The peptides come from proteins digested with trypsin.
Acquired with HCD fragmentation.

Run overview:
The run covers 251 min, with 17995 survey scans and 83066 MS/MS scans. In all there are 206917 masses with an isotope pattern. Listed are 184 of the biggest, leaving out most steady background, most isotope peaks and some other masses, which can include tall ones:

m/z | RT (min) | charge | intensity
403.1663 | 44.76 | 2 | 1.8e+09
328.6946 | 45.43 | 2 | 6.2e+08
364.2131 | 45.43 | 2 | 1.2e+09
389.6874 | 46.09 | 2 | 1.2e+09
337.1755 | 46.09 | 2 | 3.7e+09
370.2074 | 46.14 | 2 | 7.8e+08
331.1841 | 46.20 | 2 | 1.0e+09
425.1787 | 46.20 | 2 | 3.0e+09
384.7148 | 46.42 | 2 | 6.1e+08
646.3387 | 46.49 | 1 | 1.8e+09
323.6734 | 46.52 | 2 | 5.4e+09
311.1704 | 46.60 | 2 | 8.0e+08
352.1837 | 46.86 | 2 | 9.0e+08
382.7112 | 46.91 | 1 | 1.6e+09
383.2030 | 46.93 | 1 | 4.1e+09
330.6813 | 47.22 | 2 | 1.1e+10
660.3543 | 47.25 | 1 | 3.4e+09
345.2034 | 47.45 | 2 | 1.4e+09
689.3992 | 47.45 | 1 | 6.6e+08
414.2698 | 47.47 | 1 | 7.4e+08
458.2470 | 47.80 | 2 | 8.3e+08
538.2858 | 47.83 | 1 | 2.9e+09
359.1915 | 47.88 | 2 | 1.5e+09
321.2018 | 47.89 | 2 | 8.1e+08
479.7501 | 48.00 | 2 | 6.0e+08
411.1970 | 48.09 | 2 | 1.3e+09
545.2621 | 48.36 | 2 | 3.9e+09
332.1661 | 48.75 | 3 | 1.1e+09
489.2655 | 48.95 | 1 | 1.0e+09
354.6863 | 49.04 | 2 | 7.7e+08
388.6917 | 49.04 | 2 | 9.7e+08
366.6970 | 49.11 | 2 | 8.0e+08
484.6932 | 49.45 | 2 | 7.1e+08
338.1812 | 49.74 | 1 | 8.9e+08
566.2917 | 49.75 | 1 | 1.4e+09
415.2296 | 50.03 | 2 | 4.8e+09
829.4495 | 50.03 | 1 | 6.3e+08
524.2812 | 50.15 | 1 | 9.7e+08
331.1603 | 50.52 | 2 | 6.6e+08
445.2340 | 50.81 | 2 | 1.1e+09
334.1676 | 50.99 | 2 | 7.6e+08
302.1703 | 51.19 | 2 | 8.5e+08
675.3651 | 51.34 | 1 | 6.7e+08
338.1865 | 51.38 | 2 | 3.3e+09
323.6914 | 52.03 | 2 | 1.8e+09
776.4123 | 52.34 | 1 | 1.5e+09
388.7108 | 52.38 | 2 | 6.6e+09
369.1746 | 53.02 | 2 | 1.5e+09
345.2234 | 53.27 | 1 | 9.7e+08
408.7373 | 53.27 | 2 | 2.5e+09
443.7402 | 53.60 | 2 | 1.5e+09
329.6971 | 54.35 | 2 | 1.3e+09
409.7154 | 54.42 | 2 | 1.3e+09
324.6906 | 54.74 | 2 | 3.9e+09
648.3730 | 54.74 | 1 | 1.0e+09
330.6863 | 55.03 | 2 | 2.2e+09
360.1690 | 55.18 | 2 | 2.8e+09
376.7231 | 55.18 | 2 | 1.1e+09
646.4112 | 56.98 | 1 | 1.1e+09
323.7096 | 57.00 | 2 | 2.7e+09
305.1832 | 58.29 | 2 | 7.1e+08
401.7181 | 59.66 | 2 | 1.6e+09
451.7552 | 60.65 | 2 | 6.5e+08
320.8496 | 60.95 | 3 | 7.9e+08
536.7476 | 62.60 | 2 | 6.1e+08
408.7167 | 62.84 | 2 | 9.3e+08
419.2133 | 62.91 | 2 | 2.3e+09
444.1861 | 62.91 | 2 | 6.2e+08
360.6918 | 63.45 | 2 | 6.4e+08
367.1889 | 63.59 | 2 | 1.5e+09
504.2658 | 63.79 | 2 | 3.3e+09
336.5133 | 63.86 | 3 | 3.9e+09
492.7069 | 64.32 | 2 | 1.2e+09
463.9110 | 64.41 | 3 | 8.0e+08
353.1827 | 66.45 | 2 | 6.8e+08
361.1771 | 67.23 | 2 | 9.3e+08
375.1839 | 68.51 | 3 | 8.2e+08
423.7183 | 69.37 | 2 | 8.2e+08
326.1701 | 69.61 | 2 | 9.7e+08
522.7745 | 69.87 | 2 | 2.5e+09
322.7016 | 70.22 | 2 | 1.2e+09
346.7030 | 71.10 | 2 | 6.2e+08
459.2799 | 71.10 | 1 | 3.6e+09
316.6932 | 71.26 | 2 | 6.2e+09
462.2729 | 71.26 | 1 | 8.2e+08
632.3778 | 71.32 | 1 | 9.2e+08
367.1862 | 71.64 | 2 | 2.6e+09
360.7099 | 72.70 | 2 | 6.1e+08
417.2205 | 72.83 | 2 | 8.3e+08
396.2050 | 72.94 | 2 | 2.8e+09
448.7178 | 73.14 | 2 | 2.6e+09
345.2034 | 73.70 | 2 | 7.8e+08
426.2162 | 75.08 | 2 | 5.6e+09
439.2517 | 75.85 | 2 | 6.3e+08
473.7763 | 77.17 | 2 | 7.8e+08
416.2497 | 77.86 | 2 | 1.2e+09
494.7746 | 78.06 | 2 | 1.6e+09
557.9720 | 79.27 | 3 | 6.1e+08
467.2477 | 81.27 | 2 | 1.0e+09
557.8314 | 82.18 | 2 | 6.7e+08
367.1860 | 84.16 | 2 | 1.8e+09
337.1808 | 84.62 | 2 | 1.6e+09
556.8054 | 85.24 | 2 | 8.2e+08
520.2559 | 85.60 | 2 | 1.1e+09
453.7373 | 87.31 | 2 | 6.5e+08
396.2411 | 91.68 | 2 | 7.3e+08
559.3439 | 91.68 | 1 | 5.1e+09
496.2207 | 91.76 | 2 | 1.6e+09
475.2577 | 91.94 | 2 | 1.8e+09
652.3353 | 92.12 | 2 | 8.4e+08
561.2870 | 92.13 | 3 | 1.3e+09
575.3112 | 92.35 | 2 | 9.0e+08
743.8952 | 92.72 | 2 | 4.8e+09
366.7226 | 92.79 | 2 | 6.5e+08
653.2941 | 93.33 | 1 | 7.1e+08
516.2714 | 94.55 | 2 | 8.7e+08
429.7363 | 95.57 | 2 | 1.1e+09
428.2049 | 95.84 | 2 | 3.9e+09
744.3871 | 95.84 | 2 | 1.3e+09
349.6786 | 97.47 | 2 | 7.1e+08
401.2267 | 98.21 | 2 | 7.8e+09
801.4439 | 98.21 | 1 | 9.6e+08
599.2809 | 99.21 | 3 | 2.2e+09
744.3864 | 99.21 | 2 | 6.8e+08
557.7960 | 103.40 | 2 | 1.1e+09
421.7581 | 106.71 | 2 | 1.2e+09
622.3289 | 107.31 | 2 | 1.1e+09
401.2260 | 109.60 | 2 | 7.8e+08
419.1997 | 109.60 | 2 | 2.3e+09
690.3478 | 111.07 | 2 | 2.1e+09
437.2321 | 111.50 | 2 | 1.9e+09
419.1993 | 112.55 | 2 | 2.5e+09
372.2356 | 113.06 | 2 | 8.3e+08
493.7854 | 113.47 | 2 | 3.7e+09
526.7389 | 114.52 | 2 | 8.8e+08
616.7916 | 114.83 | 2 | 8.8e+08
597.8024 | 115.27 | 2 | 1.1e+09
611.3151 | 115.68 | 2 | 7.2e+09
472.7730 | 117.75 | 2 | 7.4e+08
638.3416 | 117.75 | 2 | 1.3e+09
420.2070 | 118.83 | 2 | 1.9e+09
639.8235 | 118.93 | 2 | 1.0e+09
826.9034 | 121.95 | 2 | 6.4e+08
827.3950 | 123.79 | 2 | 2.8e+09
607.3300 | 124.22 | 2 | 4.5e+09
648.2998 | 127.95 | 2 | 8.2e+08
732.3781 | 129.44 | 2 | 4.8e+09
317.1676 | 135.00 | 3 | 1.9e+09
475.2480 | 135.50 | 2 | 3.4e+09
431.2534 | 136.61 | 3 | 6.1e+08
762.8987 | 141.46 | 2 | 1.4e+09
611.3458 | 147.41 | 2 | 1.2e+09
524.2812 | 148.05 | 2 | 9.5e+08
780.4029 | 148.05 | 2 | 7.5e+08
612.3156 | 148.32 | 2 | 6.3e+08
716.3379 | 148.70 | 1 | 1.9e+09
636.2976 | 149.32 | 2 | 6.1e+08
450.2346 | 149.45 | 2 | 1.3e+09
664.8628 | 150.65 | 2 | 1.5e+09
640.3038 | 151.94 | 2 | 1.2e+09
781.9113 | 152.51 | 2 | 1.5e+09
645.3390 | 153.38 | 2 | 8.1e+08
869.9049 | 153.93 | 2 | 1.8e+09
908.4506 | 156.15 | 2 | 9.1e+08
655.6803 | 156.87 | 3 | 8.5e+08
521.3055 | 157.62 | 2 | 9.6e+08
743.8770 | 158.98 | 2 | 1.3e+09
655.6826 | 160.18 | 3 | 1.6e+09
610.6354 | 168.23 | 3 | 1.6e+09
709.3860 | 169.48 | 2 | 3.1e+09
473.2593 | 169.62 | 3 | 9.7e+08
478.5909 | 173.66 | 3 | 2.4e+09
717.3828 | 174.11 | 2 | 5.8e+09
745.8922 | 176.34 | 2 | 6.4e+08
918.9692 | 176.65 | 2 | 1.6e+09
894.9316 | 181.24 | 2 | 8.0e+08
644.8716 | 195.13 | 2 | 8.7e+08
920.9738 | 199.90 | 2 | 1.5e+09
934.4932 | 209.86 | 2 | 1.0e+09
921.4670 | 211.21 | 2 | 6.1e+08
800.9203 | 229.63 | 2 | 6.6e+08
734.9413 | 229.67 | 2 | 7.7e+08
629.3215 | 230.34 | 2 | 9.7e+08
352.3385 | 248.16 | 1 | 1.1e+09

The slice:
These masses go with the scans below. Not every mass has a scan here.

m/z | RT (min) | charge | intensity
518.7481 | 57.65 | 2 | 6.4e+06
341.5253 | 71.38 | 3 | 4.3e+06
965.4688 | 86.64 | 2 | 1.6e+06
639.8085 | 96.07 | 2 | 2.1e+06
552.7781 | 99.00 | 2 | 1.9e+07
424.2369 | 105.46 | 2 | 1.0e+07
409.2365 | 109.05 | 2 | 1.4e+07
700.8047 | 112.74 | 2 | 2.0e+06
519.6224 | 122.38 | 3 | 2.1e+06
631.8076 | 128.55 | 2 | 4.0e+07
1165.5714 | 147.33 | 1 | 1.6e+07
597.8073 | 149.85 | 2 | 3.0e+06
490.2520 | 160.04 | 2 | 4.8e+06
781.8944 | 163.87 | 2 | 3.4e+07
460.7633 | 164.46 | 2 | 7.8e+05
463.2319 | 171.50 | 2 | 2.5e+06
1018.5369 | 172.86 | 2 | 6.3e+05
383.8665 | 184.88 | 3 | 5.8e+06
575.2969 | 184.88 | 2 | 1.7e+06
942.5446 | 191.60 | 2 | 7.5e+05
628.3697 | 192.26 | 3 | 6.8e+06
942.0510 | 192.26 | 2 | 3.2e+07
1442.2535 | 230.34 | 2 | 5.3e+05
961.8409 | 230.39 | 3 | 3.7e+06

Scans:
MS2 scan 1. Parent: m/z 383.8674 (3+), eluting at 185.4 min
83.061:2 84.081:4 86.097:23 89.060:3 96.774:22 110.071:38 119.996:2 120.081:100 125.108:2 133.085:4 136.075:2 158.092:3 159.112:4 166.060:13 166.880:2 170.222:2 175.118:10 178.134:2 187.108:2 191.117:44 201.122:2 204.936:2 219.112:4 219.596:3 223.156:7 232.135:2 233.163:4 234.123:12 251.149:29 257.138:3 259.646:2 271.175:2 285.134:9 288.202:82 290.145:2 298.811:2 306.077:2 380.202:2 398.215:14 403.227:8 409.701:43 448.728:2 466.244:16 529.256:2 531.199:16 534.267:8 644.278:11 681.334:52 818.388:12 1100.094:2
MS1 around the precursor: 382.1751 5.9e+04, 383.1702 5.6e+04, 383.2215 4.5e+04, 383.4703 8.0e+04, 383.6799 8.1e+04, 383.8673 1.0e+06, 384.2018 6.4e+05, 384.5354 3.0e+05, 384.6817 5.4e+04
Proposed sequence: AFLHFMDLR (prob. 99%)
Fragment matches: 175.118 = y_1, 288.202 = y_2, 403.227 = y_3, 534.267 = y_4, 681.334 = y_5, 818.388 = y_6, 409.701 = y_6++, 466.244 = y_7++, 219.112 = b_2, 158.092 = y_1-NH3, 271.175 = y_2-NH3, 191.117 = a_2, 223.156 = int(LH-CO), 251.149 = int(LH), 257.138 = int(HF-CO), 285.134 = int(HF), 398.215 = int(FLH), 529.256 = int(LHFM), 531.199 = int(HFMD), 86.097 = immonium L/I, 110.071 = immonium H, 120.081 = immonium F

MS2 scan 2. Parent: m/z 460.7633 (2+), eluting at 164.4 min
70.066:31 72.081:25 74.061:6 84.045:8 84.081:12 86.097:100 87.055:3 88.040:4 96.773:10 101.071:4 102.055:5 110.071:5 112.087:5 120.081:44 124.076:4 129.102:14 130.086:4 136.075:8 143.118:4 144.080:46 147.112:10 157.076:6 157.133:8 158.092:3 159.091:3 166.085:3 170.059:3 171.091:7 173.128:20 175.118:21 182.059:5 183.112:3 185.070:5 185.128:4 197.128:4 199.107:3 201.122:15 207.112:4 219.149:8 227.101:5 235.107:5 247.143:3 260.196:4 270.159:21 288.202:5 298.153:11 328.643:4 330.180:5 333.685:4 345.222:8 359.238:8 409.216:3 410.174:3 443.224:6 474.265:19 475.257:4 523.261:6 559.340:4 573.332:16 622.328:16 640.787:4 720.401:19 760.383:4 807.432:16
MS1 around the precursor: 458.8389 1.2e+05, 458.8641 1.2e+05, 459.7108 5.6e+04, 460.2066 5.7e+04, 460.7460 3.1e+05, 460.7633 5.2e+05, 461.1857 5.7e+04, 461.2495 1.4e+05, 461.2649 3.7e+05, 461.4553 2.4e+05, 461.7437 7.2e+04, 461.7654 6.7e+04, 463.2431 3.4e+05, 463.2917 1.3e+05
Proposed sequence: LSFVDAIR (prob. 99%)
Fragment matches: 175.118 = y_1, 288.202 = y_2, 359.238 = y_3, 474.265 = y_4, 573.332 = y_5, 720.401 = y_6, 807.432 = y_7, 201.122 = b_2, 158.092 = y_1-NH3, 183.112 = b_2-H2O, 330.180 = b_3-H2O, 173.128 = a_2, 157.133 = int(AI-CO), 185.128 = int(AI), 207.112 = int(SF-CO), 219.149 = int(FV-CO), 235.107 = int(SF), 247.143 = int(FV), 72.081 = immonium V, 86.097 = immonium L/I, 88.040 = immonium D, 112.087 = immonium R-NH3, 120.081 = immonium F

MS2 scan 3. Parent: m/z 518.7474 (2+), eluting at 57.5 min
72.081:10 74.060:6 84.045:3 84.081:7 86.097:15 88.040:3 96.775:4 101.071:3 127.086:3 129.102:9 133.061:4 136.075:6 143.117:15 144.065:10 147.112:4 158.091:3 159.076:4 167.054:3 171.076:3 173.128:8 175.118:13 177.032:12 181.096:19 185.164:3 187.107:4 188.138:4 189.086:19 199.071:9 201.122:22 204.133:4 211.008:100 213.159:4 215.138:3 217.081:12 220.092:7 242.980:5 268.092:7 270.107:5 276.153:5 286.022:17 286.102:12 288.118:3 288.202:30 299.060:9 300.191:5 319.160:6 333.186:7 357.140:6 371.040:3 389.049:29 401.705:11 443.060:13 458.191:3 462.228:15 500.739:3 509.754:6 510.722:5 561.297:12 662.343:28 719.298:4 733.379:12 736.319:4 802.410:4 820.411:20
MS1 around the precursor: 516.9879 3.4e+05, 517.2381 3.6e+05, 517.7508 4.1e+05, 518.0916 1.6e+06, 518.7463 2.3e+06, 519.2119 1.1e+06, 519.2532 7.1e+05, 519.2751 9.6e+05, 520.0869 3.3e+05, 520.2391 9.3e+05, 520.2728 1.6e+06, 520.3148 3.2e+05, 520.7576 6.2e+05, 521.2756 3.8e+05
Proposed sequence: DTSATVEASR (prob. 99%)
Fragment matches: 175.118 = y_1, 333.186 = y_3, 462.228 = y_4, 561.297 = y_5, 662.343 = y_6, 733.379 = y_7, 820.411 = y_8, 217.081 = b_2, 158.091 = y_1-NH3, 401.705 = y_8-H2O++, 199.071 = b_2-H2O, 286.102 = b_3-H2O, 357.140 = b_4-H2O, 458.191 = b_5-H2O, 88.040 = a_1, 189.086 = a_2, 270.107 = int(EAS-H2O), 288.118 = int(EAS), 72.081 = immonium V, 74.060 = immonium T, 84.045 = immonium E-H2O

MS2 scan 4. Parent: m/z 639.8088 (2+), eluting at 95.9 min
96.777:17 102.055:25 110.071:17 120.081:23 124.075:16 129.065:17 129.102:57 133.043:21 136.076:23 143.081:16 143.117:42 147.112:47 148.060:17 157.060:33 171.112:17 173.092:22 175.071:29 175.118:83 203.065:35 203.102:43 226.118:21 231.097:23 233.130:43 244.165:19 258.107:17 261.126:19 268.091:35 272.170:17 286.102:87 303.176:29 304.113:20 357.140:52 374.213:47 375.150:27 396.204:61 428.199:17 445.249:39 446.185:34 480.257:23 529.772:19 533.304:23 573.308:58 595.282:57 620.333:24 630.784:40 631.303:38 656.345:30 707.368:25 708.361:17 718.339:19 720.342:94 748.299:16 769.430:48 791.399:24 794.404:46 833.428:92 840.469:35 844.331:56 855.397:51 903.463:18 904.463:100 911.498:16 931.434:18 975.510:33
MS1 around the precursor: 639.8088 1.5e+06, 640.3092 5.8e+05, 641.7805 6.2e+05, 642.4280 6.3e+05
Proposed sequence: DSTAALM(ox)QAAQR (prob. 99%)
Fragment matches: 175.118 = y_1, 303.176 = y_2, 374.213 = y_3, 445.249 = y_4, 573.308 = y_5, 720.342 = y_6, 833.428 = y_7, 904.463 = y_8, 203.065 = b_2, 304.113 = b_3, 375.150 = b_4, 446.185 = b_5, 656.345 = y_6-CH4SO, 769.430 = y_7-CH4SO, 840.469 = y_8-CH4SO, 911.498 = y_9-CH4SO, 529.772 = y_10-H2O++, 286.102 = b_3-H2O, 357.140 = b_4-H2O, 175.071 = a_2, 143.081 = int(AA), 173.092 = int(TA), 233.130 = int(LM(ox)-CO), 261.126 = int(LM(ox))

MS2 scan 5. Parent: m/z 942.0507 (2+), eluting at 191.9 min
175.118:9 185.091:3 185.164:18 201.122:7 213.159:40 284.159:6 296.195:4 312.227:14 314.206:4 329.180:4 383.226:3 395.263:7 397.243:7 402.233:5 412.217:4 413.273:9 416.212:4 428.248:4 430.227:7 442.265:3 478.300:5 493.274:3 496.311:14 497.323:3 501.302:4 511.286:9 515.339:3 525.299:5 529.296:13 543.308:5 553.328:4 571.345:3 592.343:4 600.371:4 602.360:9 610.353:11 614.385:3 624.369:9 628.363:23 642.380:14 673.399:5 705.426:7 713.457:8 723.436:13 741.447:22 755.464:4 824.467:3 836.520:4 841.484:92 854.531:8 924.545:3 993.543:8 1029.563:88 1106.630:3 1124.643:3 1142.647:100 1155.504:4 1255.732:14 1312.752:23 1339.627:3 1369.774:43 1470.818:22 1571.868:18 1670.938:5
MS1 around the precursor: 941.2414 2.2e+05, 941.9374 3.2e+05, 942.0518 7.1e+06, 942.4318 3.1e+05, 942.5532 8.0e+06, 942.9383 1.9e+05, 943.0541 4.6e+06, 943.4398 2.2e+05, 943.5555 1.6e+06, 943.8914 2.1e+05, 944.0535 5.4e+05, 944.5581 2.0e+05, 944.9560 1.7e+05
Proposed sequence: VIVTTGGILSTPAASNLIR (prob. 99%)
Fragment matches: 175.118 = y_1, 602.360 = y_5, 673.399 = y_6, 841.484 = y_8, 1029.563 = y_10, 1142.647 = y_11, 1255.732 = y_12, 1312.752 = y_13, 1369.774 = y_14, 1470.818 = y_15, 1571.868 = y_16, 1670.938 = y_17, 213.159 = b_2, 312.227 = b_3, 413.273 = b_4, 571.345 = b_6, 628.363 = b_7, 741.447 = b_8, 854.531 = b_9, 1124.643 = y_11-H2O, 395.263 = b_4-H2O, 496.311 = b_5-H2O, 553.328 = b_6-H2O, 610.353 = b_7-H2O, 723.436 = b_8-H2O, 836.520 = b_9-H2O, 185.164 = a_2, 600.371 = a_7, 713.457 = a_8, 201.122 = int(VT), 296.195 = int(IVT-H2O), 314.206 = int(IVT), 329.180 = int(TGGI), 428.248 = int(SNLI)

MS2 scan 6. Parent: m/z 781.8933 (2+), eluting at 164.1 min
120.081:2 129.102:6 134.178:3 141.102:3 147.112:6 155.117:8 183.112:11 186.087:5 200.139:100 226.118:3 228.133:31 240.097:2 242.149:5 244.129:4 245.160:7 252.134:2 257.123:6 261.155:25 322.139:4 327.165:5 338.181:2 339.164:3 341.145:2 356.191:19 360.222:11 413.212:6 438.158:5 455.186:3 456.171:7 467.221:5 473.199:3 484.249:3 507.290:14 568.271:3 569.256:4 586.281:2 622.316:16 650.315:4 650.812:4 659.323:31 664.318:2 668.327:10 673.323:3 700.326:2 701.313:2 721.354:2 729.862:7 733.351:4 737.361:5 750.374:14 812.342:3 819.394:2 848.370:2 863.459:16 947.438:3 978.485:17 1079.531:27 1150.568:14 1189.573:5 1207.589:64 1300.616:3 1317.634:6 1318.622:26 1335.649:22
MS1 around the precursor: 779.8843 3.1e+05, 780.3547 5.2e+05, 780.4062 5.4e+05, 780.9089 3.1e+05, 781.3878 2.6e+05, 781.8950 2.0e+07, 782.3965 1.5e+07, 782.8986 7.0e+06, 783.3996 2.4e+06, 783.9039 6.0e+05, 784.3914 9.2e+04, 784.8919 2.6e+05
Proposed sequence: no confident match

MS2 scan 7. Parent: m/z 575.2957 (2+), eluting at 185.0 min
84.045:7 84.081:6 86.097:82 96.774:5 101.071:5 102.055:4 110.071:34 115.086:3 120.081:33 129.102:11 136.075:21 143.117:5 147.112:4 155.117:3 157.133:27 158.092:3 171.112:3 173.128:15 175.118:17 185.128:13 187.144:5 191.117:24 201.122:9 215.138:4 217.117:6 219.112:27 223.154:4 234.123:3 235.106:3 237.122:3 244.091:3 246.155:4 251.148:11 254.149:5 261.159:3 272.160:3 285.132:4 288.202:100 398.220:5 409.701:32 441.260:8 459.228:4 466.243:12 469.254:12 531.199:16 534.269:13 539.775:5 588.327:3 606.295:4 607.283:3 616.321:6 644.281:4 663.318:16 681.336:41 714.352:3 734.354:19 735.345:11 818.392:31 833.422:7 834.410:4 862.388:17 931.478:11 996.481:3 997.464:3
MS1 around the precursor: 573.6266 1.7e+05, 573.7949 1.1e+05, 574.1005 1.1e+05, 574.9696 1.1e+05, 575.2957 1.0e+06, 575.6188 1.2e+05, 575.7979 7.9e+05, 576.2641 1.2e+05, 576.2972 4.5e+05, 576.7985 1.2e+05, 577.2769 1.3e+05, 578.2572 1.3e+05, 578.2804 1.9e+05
Same neutral mass as scan 1, at another charge and at about the same time. The peaks in common include scan 1's b_2, y_1, y_2, y_4, y_5, y_6, y_6++ and y_7++.
Proposed sequence: AFLHFMDLR (prob. 99%)
Fragment matches: 175.118 = y_1, 288.202 = y_2, 534.269 = y_4, 681.336 = y_5, 818.392 = y_6, 409.701 = y_6++, 931.478 = y_7, 466.243 = y_7++, 539.775 = y_8++, 219.112 = b_2, 469.254 = b_4, 616.321 = b_5, 862.388 = b_7, 158.092 = y_1-NH3, 191.117 = a_2, 441.260 = a_4, 588.327 = a_5, 223.154 = int(LH-CO), 251.148 = int(LH), 261.159 = int(FL), 285.132 = int(HF), 398.220 = int(FLH), 531.199 = int(HFMD), 86.097 = immonium L/I, 110.071 = immonium H, 120.081 = immonium F

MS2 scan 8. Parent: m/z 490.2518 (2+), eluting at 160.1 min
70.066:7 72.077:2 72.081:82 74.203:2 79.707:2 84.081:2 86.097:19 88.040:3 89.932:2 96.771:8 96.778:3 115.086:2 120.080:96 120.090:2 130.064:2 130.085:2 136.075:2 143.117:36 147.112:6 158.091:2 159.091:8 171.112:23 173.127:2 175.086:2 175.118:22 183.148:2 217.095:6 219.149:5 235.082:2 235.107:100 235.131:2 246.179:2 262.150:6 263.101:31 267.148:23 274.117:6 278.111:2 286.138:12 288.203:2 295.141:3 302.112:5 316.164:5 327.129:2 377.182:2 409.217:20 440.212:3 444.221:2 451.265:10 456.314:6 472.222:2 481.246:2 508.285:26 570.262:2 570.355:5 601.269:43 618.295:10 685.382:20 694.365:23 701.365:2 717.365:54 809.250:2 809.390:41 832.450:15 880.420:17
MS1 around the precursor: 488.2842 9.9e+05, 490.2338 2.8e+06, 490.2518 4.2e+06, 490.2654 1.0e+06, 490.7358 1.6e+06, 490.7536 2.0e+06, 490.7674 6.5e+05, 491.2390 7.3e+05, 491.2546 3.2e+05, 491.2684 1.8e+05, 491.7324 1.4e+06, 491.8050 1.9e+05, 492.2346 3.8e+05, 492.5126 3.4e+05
Proposed sequence: VADWVFSR (prob. 99%)
Fragment matches: 175.118 = y_1, 262.150 = y_2, 409.217 = y_3, 508.285 = y_4, 694.365 = y_5, 809.390 = y_6, 880.420 = y_7, 171.112 = b_2, 286.138 = b_3, 158.091 = y_1-NH3, 143.117 = a_2, 481.246 = p-H2O++, 217.095 = int(FS-H2O), 235.107 = int(FS), 274.117 = int(DW-CO), 302.112 = int(DW), 72.081 = immonium V, 88.040 = immonium D, 120.080 = immonium F, 159.091 = immonium W

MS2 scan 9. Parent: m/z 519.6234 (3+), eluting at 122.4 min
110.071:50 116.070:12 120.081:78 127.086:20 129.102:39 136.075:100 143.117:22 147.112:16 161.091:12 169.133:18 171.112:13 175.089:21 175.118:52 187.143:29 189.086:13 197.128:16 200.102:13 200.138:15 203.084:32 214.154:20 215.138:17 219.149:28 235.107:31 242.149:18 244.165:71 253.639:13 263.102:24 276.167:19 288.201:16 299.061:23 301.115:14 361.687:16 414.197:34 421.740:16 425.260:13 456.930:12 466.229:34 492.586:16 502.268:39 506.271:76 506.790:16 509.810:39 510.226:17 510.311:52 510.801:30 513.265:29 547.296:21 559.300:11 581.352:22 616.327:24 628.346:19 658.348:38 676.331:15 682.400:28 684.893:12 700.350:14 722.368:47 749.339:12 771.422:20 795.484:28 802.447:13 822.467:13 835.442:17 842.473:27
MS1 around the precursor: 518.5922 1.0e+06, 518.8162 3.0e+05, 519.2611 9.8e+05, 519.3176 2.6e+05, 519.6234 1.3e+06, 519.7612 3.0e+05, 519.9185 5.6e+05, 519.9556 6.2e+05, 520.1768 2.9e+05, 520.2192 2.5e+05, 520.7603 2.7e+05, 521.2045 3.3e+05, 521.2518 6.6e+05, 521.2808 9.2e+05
Proposed sequence: STLSK(cam)VLAGHPAYR (prob. 25%); STLSKVLAGH(cam)PAYR (prob. 10%)
These differ only in where the modification sits.
Fragment matches for the first candidate: 175.118 = y_1, 506.271 = y_4, 253.639 = y_4++, 700.350 = y_6, 628.346 = y_11++, 684.893 = y_12++, 456.930 = y_12+++, 189.086 = b_2, 161.091 = a_2, 242.149 = int(LAG), 110.071 = immonium H, 136.075 = immonium Y

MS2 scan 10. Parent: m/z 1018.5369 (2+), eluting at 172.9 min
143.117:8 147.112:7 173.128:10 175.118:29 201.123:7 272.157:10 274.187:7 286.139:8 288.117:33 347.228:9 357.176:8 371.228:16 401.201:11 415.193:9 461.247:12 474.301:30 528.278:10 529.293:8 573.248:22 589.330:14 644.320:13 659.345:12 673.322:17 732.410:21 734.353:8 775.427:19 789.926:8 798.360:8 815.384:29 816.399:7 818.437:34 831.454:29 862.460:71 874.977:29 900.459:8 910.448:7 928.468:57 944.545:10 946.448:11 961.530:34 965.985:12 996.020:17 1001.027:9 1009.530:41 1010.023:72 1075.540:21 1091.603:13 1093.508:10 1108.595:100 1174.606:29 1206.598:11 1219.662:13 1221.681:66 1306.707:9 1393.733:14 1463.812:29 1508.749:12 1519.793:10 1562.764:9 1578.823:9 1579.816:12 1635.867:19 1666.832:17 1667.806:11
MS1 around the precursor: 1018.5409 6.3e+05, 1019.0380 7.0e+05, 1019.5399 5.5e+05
Proposed sequence: TGEIGDGK(cam)IFISSVDSVVR (prob. 75%)
Fragment matches: 175.118 = y_1, 274.187 = y_2, 961.530 = y_9, 1108.595 = y_10, 1221.681 = y_11, 1463.812 = y_13, 732.410 = y_13++, 789.926 = y_14++, 1635.867 = y_15, 818.437 = y_15++, 874.977 = y_16++, 288.117 = b_3, 401.201 = b_4, 573.248 = b_6, 815.384 = b_8, 928.468 = b_9, 1075.540 = b_10, 798.360 = b_8-NH3, 910.448 = b_9-H2O, 1009.530 = p-H2O++, 1010.023 = p-NH3++, 173.128 = int(IS-CO), 201.123 = int(IS), 286.139 = int(IGD), 357.176 = int(GEIG), 415.193 = int(GDGK(cam))

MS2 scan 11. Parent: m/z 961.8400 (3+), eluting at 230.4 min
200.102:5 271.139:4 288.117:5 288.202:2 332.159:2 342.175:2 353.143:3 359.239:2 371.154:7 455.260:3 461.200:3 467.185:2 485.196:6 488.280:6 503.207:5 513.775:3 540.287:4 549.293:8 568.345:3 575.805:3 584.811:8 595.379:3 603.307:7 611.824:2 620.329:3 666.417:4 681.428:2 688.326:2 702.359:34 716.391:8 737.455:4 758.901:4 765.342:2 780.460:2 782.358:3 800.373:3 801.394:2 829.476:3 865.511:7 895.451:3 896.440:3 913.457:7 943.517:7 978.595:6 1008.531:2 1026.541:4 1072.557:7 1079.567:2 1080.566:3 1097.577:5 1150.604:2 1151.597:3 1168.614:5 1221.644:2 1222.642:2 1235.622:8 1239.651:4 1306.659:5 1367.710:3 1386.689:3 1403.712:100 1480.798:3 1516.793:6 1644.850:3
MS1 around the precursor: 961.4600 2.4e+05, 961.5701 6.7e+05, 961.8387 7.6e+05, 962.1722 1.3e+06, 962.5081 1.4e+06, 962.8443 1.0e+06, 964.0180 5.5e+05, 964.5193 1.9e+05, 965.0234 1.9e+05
Proposed sequence: DATTNPSLILAAAQIPAYQS(fo)LIDEALR (prob. 90%)
Fragment matches: 288.202 = y_2, 359.239 = y_3, 488.280 = y_4, 603.307 = y_5, 716.391 = y_6, 829.476 = y_7, 1072.557 = y_9, 1235.622 = y_10, 1306.659 = y_11, 1403.712 = y_12, 702.359 = y_12++, 1516.793 = y_13, 758.901 = y_13++, 1644.850 = y_14, 288.117 = b_3, 503.207 = b_5, 800.373 = b_8, 913.457 = b_9, 1026.541 = b_10, 1097.577 = b_11, 1168.614 = b_12, 1239.651 = b_13, 1367.710 = b_14, 1480.798 = b_15, 1386.689 = y_12-NH3, 371.154 = b_4-H2O, 485.196 = b_5-H2O, 782.358 = b_8-H2O, 895.451 = b_9-H2O, 896.440 = b_9-NH3, 1008.531 = b_10-H2O, 1079.567 = b_11-H2O, 1150.604 = b_12-H2O, 1151.597 = b_12-NH3, 1221.644 = b_13-H2O, 200.102 = int(AQ), 271.139 = int(AAQ), 332.159 = int(PAY), 342.175 = int(AAAQ), 595.379 = int(PSLILA), 688.326 = int(PAYQS(fo)L), 1080.566 = b_11-H2O isotope, 1222.642 = b_13-H2O isotope

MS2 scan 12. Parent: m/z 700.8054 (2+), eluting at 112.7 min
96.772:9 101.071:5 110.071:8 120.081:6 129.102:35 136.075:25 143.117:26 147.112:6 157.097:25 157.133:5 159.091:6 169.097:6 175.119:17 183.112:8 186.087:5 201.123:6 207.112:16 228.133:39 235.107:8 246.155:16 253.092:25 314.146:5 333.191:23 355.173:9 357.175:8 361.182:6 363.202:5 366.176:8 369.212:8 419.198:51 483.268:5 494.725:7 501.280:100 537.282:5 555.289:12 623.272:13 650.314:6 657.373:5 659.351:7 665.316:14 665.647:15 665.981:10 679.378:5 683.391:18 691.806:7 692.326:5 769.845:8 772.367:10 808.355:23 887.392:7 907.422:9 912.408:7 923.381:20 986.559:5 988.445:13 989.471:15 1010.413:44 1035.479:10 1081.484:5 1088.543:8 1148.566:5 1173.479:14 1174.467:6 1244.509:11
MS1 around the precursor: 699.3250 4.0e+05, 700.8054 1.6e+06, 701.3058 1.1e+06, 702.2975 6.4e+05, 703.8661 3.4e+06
Proposed sequence: GVAYSDGQFDDAR (prob. 99%)
Fragment matches: 175.119 = y_1, 246.155 = y_2, 361.182 = y_3, 623.272 = y_5, 808.355 = y_7, 923.381 = y_8, 1010.413 = y_9, 1173.479 = y_10, 1244.509 = y_11, 157.097 = b_2, 228.133 = b_3, 129.102 = a_2, 691.806 = p-H2O++, 101.071 = immonium Q, 120.081 = immonium F, 136.075 = immonium Y

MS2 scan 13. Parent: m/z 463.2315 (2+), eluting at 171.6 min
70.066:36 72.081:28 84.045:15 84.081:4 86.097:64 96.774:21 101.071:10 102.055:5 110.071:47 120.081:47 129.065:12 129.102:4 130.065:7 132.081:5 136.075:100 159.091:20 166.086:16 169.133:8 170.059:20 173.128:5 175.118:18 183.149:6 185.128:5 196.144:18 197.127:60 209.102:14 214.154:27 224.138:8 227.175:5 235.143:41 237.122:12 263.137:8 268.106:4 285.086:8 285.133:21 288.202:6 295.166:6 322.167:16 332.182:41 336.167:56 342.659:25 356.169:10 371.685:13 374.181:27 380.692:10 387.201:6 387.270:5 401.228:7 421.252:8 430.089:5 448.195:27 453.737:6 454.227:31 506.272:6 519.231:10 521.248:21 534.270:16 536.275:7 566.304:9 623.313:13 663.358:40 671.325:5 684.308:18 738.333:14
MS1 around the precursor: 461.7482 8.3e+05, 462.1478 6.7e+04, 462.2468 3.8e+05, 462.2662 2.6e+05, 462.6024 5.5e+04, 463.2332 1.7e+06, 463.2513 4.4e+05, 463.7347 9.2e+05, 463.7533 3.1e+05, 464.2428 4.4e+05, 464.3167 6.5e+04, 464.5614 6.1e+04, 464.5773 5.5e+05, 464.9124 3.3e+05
Proposed sequence: QIYFHAF (prob. 98%)
Fragment matches: 166.086 = y_1, 237.122 = y_2, 374.181 = y_3, 521.248 = y_4, 684.308 = y_5, 342.659 = y_5++, 380.692 = b_6++, 356.169 = y_3-H2O, 224.138 = b_2-H2O, 387.201 = b_3-H2O, 534.270 = b_4-H2O, 671.325 = b_5-H2O, 336.167 = b_5-H2O++, 371.685 = b_6-H2O++, 101.071 = a_1, 214.154 = a_2, 454.227 = p-H2O++, 209.102 = int(HA), 285.133 = int(FH), 448.195 = int(YFH), 519.231 = int(YFHA), 84.045 = immonium Q-NH3, 86.097 = immonium L/I, 110.071 = immonium H, 120.081 = immonium F, 136.075 = immonium Y

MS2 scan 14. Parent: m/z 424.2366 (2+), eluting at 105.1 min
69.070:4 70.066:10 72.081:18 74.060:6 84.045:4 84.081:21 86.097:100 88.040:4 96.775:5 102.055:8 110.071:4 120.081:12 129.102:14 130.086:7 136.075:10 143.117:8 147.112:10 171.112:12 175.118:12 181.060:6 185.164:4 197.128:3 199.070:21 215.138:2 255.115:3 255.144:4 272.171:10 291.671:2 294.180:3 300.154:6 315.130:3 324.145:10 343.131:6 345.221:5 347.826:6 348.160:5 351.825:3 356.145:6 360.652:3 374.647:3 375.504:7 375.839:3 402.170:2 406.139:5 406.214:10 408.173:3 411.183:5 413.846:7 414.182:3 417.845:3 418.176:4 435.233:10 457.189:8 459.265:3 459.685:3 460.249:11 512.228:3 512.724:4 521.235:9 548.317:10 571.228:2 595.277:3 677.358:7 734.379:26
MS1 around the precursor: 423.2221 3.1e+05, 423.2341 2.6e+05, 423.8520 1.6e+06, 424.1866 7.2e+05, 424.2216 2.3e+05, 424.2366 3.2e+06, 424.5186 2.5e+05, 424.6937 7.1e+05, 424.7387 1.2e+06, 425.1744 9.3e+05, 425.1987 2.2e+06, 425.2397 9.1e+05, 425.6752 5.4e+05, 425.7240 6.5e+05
Proposed sequence: IGELYPR (prob. 99%)
Fragment matches: 175.118 = y_1, 272.171 = y_2, 435.233 = y_3, 548.317 = y_4, 677.358 = y_5, 734.379 = y_6, 171.112 = b_2, 300.154 = b_3, 255.144 = y_2-NH3, 143.117 = a_2, 70.066 = immonium P, 84.045 = immonium E-H2O, 86.097 = immonium L/I, 102.055 = immonium E, 136.075 = immonium Y

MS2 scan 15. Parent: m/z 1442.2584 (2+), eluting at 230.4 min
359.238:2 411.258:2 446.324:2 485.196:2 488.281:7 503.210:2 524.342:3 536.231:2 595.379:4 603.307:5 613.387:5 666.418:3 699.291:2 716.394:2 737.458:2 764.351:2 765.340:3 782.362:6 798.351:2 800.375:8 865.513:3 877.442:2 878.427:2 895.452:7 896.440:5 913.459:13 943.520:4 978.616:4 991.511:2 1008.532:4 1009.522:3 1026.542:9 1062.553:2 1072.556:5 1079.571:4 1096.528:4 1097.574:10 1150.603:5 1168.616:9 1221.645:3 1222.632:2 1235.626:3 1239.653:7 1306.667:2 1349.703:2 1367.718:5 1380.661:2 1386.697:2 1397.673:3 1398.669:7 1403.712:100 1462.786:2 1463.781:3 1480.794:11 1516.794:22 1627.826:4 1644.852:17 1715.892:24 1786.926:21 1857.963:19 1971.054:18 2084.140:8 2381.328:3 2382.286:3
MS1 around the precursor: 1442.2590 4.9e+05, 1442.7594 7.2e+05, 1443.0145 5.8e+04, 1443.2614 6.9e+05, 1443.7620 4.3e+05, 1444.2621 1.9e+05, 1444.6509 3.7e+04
Same neutral mass as scan 11, in a different charge state and at about the same time. Recurring here: scan 11's y_5, y_6, y_9, y_10, y_11, y_12, y_13 and y_14.
Proposed sequence: DATTNPSLILAAAQIPAYQS(fo)LIDEALR (prob. 85%)
Fragment matches: 359.238 = y_3, 488.281 = y_4, 603.307 = y_5, 716.394 = y_6, 1072.556 = y_9, 1235.626 = y_10, 1306.667 = y_11, 1403.712 = y_12, 1516.794 = y_13, 1644.852 = y_14, 1715.892 = y_15, 1786.926 = y_16, 1857.963 = y_17, 1971.054 = y_18, 2084.140 = y_19, 503.210 = b_5, 800.375 = b_8, 913.459 = b_9, 1026.542 = b_10, 1097.574 = b_11, 1168.616 = b_12, 1239.653 = b_13, 1367.718 = b_14, 1480.794 = b_15, 1386.697 = y_12-NH3, 1627.826 = y_14-NH3, 485.196 = b_5-H2O, 782.362 = b_8-H2O, 895.452 = b_9-H2O, 896.440 = b_9-NH3, 1008.532 = b_10-H2O, 1009.522 = b_10-NH3, 1079.571 = b_11-H2O, 1150.603 = b_12-H2O, 1221.645 = b_13-H2O, 1222.632 = b_13-NH3, 1349.703 = b_14-H2O, 1462.786 = b_15-H2O, 411.258 = int(PSLI), 524.342 = int(PSLIL), 595.379 = int(PSLILA), 1463.781 = b_15-H2O isotope

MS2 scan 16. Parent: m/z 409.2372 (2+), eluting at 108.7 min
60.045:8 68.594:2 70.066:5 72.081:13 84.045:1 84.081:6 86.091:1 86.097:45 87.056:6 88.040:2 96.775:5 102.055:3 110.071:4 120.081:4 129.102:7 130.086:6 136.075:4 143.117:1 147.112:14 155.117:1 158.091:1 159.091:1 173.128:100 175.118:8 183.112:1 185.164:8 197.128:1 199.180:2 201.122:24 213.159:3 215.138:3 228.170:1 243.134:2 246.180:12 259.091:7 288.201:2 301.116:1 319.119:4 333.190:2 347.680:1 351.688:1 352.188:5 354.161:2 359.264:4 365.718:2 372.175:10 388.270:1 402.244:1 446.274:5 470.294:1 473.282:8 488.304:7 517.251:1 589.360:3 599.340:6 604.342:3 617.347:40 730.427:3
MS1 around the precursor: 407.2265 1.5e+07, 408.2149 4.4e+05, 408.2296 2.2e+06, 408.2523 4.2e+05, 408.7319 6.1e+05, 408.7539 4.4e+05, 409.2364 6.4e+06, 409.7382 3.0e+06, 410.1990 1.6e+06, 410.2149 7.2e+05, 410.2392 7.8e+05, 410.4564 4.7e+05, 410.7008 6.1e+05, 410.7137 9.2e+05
Proposed sequence: TVEELVK (prob. 70%); SIEELVK (prob. 20%)
The fragments do not clearly separate these candidates.
Fragment matches for the first candidate: 147.112 = y_1, 246.180 = y_2, 359.264 = y_3, 488.304 = y_4, 617.347 = y_5, 201.122 = b_2, 129.102 = y_1-H2O, 130.086 = y_1-NH3, 228.170 = y_2-H2O, 470.294 = y_4-H2O, 599.340 = y_5-H2O, 183.112 = b_2-H2O, 173.128 = a_2, 185.164 = int(LV-CO), 213.159 = int(LV), 215.138 = int(EL-CO), 243.134 = int(EL), 259.091 = int(EE), 372.175 = int(EEL), 72.081 = immonium V, 84.045 = immonium E-H2O, 84.081 = immonium K-NH3, 86.097 = immonium L/I, 102.055 = immonium E

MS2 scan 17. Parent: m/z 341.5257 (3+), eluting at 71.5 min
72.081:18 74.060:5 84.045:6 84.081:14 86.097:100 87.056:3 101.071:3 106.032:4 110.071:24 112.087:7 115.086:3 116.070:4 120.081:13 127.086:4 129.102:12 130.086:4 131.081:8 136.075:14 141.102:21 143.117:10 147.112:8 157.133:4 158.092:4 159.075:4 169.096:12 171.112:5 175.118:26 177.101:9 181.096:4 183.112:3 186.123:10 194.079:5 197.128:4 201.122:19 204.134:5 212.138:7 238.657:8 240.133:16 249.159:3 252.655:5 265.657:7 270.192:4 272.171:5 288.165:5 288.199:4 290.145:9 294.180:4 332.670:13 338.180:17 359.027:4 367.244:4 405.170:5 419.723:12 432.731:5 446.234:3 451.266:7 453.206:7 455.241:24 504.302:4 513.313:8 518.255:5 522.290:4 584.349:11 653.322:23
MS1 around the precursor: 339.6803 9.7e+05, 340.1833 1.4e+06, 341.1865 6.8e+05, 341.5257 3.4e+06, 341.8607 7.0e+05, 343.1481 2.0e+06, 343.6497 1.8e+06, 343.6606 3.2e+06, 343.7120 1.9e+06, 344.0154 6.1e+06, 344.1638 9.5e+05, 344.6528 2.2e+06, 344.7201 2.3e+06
Proposed sequence: IAK(cam)SDLYR (prob. 65%); LAK(cam)SDLYR (prob. 20%)
The sequence fits with Ile and with Leu.
Fragment matches for the first candidate: 175.118 = y_1, 338.180 = y_2, 451.266 = y_3, 653.322 = y_5, 419.723 = y_6++, 455.241 = y_7++, 158.092 = y_1-NH3, 446.234 = y_7-H2O++, 157.133 = a_2, 86.097 = immonium L/I, 112.087 = immonium R-NH3, 136.075 = immonium Y

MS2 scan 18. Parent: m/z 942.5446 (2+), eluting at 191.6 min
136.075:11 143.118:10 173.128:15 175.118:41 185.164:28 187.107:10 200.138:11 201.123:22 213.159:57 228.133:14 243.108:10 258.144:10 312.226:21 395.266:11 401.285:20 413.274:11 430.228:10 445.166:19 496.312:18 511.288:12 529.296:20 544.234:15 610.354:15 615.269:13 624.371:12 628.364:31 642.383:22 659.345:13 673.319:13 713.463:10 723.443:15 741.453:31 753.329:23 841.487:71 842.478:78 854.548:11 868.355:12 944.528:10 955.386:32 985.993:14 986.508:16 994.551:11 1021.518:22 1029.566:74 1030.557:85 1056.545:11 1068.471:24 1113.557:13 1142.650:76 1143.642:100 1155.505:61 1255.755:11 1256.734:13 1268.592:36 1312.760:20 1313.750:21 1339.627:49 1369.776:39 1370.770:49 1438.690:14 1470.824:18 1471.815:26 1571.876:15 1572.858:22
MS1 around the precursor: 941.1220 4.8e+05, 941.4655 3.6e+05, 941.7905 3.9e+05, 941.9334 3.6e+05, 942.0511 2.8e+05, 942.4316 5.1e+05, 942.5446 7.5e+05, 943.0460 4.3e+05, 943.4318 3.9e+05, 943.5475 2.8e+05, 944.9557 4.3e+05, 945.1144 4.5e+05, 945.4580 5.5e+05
Compared with scan 5, the neutral mass is about 0.99 Da heavier. The peaks in common include that scan's b_2, b_3, b_4, b_7, b_8, b_9 and y_1. Shifted by that mass: scan 5's y_8 to 842.478, y_10 to 1030.557, y_11 to 1143.642, y_12 to 1256.734, y_13 to 1313.750.
Proposed sequence: VIVTTGGILSTPAASN(deam)LIR (prob. 95%)
Fragment matches: 175.118 = y_1, 401.285 = y_3, 842.478 = y_8, 1030.557 = y_10, 1143.642 = y_11, 1256.734 = y_12, 1313.750 = y_13, 1370.770 = y_14, 1471.815 = y_15, 1572.858 = y_16, 213.159 = b_2, 312.226 = b_3, 413.274 = b_4, 628.364 = b_7, 741.453 = b_8, 854.548 = b_9, 395.266 = b_4-H2O, 496.312 = b_5-H2O, 610.354 = b_7-H2O, 723.443 = b_8-H2O, 185.164 = a_2, 713.463 = a_8, 173.128 = int(VT-CO), 201.123 = int(VT), 228.133 = int(GGI)

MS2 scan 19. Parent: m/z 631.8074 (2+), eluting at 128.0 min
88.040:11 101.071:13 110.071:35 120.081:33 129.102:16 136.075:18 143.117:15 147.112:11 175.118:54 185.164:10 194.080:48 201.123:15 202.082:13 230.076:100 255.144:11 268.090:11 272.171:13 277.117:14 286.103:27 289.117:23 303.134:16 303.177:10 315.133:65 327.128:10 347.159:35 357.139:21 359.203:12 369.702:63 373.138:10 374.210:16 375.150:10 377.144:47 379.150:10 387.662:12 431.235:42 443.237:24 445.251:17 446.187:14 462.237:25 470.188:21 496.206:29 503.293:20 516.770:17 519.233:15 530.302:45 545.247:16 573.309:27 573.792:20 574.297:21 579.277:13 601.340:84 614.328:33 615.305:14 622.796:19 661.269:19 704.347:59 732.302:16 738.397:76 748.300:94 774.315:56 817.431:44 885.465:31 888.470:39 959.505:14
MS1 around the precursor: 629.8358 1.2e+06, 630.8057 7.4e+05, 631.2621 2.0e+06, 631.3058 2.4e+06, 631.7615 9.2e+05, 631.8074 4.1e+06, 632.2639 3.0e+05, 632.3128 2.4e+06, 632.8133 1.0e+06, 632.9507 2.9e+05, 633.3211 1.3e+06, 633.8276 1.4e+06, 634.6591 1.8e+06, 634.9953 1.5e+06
Relative to scan 4, this peptide measures about 16.00 Da lighter. The peaks in common include scan 4's b_4, b_5, y_1, y_2, y_3, y_4 and y_5. Moved by the same mass: that scan's y_6 to 704.347, y_7 to 817.431, y_8 to 888.470.
Proposed sequence: DSTAALMQAAQR (prob. 99%)
Fragment matches: 175.118 = y_1, 303.177 = y_2, 374.210 = y_3, 445.251 = y_4, 573.309 = y_5, 704.347 = y_6, 817.431 = y_7, 888.470 = y_8, 959.505 = y_9, 574.297 = y_11++, 375.150 = b_4, 446.187 = b_5, 286.103 = b_3-H2O, 357.139 = b_4-H2O, 88.040 = a_1, 101.071 = immonium Q
Looks chimeric with: DNFFHAVGAQR/2 at m/z 631.31, with 230.076 = b_2, 377.144 = b_3, 431.235 = y_4, 530.302 = y_5, 601.340 = y_6, 661.269 = b_5, 738.397 = y_7, 885.465 = y_8

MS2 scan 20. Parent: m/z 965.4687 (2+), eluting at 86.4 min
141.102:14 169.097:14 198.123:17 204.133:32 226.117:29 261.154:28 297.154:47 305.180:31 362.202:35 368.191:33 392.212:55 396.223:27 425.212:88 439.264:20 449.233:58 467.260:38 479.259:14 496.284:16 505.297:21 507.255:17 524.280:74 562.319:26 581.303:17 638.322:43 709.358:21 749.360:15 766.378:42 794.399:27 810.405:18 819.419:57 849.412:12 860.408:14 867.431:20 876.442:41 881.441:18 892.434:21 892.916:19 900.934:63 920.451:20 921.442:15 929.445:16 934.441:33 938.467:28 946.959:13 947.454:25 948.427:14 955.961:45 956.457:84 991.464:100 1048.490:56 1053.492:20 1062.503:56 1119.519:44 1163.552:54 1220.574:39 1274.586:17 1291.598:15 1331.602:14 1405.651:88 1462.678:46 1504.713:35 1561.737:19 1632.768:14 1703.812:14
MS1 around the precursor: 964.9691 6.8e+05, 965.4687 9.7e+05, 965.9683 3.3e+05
Proposed sequence: WFIFNSPSNPTGAAYTR isolated at M+1 (prob. 30%); MSSSNNSVVYWGTGRRK isolated at M+1 (prob. 25%)
The fragments do not clearly separate these candidates.
Fragment matches for the first candidate: 581.303 = y_5, 638.322 = y_6, 892.434 = b_7, 1291.598 = b_11, 1274.586 = b_11-NH3, 1331.602 = b_12-NH3, 955.961 = p-H2O++, 956.457 = p-NH3++

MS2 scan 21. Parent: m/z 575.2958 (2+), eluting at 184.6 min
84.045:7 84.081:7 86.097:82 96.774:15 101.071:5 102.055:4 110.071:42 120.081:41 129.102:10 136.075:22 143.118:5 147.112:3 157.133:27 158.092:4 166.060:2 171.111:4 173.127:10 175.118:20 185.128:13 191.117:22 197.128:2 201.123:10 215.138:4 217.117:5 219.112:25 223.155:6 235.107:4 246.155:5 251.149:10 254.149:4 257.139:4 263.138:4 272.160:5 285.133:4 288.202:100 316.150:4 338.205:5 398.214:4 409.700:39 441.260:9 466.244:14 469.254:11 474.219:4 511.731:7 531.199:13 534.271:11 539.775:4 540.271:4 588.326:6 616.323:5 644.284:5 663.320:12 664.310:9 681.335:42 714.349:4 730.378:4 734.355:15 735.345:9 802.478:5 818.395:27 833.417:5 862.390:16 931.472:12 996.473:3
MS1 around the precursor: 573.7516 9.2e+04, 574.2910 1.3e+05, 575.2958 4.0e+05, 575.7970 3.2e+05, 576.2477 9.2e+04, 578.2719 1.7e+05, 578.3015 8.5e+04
Same precursor as scan 7 and at about the same time. Recurring here: that scan's y_2, y_4, y_5, y_6, y_6++, y_7, y_7++ and y_8++.
Proposed sequence: AFLHFMDLR (prob. 99%)
Fragment matches: 175.118 = y_1, 288.202 = y_2, 534.271 = y_4, 681.335 = y_5, 818.395 = y_6, 409.700 = y_6++, 931.472 = y_7, 466.244 = y_7++, 539.775 = y_8++, 219.112 = b_2, 469.254 = b_4, 616.323 = b_5, 862.390 = b_7, 158.092 = y_1-NH3, 663.320 = y_5-H2O, 664.310 = y_5-NH3, 191.117 = a_2, 441.260 = a_4, 588.326 = a_5, 223.155 = int(LH-CO), 251.149 = int(LH), 257.139 = int(HF-CO), 285.133 = int(HF), 398.214 = int(FLH), 531.199 = int(HFMD), 86.097 = immonium L/I, 110.071 = immonium H, 120.081 = immonium F

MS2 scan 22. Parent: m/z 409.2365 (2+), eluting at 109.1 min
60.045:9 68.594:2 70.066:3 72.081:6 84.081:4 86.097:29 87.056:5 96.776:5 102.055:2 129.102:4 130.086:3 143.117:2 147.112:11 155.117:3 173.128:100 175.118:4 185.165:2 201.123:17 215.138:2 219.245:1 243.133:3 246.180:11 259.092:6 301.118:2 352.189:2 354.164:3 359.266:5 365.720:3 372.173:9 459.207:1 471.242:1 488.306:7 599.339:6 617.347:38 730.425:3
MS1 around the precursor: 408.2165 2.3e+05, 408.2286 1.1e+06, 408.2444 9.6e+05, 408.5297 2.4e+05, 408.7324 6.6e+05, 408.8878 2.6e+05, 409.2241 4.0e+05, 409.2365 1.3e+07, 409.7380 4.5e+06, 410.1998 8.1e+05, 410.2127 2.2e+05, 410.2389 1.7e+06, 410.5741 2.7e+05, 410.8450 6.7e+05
Proposed sequence: TVEELVK (prob. 70%); SIEELVK (prob. 15%)
The fragments do not clearly separate these candidates.
Fragment matches for the first candidate: 147.112 = y_1, 246.180 = y_2, 359.266 = y_3, 488.306 = y_4, 617.347 = y_5, 201.123 = b_2, 459.207 = b_4, 129.102 = y_1-H2O, 130.086 = y_1-NH3, 599.339 = y_5-H2O, 173.128 = a_2, 215.138 = int(EL-CO), 243.133 = int(EL), 259.092 = int(EE), 354.164 = int(EEL-H2O), 372.173 = int(EEL), 471.242 = int(VEEL), 72.081 = immonium V, 84.081 = immonium K-NH3, 86.097 = immonium L/I, 102.055 = immonium E

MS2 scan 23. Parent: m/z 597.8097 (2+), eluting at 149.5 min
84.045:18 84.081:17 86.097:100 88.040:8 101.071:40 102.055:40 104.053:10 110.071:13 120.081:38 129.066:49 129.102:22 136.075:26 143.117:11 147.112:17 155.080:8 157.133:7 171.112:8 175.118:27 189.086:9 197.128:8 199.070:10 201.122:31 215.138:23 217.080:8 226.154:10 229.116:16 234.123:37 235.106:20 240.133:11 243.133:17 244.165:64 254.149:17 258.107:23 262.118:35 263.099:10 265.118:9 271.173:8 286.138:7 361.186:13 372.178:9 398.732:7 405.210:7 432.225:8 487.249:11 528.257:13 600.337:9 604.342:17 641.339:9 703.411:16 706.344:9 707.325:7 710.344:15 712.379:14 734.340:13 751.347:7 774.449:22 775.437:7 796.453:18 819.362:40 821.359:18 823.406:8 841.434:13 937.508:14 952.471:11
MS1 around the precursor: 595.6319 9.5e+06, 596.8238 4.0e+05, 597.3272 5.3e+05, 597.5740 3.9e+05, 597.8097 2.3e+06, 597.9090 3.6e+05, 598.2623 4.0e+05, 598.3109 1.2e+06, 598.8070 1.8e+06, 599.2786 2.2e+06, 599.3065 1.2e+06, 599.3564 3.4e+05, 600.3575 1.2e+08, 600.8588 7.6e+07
Proposed sequence: GAEYAVNFVPK (prob. 95%)
Fragment matches: 147.112 = y_1, 244.165 = y_2, 604.342 = y_5, 703.411 = y_6, 774.449 = y_7, 937.508 = y_8, 129.066 = b_2, 258.107 = b_3, 129.102 = y_1-H2O, 226.154 = y_2-H2O, 101.071 = a_2, 361.186 = int(VNF), 432.225 = int(AVNF), 84.045 = immonium E-H2O, 84.081 = immonium K-NH3, 102.055 = immonium E, 120.081 = immonium F, 136.075 = immonium Y

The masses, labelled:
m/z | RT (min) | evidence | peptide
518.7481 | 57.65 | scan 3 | DTSATVEASR
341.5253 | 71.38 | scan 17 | IAK(cam)SDLYR (I or L uncertain)
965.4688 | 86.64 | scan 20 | WFIFNSPSNPTGAAYTR isolated at M+1 (only a guess)
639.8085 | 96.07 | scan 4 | DSTAALM(ox)QAAQR
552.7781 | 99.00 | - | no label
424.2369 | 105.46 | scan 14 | IGELYPR
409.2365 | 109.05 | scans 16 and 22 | TVEELVK (uncertain)
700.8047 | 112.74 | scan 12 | GVAYSDGQFDDAR
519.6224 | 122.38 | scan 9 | STLSK(cam)VLAGHPAYR (only a guess)
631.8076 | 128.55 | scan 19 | DSTAALMQAAQR
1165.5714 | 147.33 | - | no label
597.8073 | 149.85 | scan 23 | GAEYAVNFVPK
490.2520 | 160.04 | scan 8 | VADWVFSR
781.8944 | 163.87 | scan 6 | no label
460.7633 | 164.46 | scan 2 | LSFVDAIR
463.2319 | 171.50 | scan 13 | QIYFHAF
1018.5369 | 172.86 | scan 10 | TGEIGDGK(cam)IFISSVDSVVR (uncertain)
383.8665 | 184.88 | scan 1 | AFLHFMDLR
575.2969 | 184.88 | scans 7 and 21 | AFLHFMDLR
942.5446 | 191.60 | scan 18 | VIVTTGGILSTPAASN(deam)LIR
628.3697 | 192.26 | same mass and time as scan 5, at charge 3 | VIVTTGGILSTPAASNLIR
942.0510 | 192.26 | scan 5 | VIVTTGGILSTPAASNLIR
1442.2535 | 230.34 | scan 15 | DATTNPSLILAAAQIPAYQS(fo)LIDEALR
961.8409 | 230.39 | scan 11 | DATTNPSLILAAAQIPAYQS(fo)LIDEALR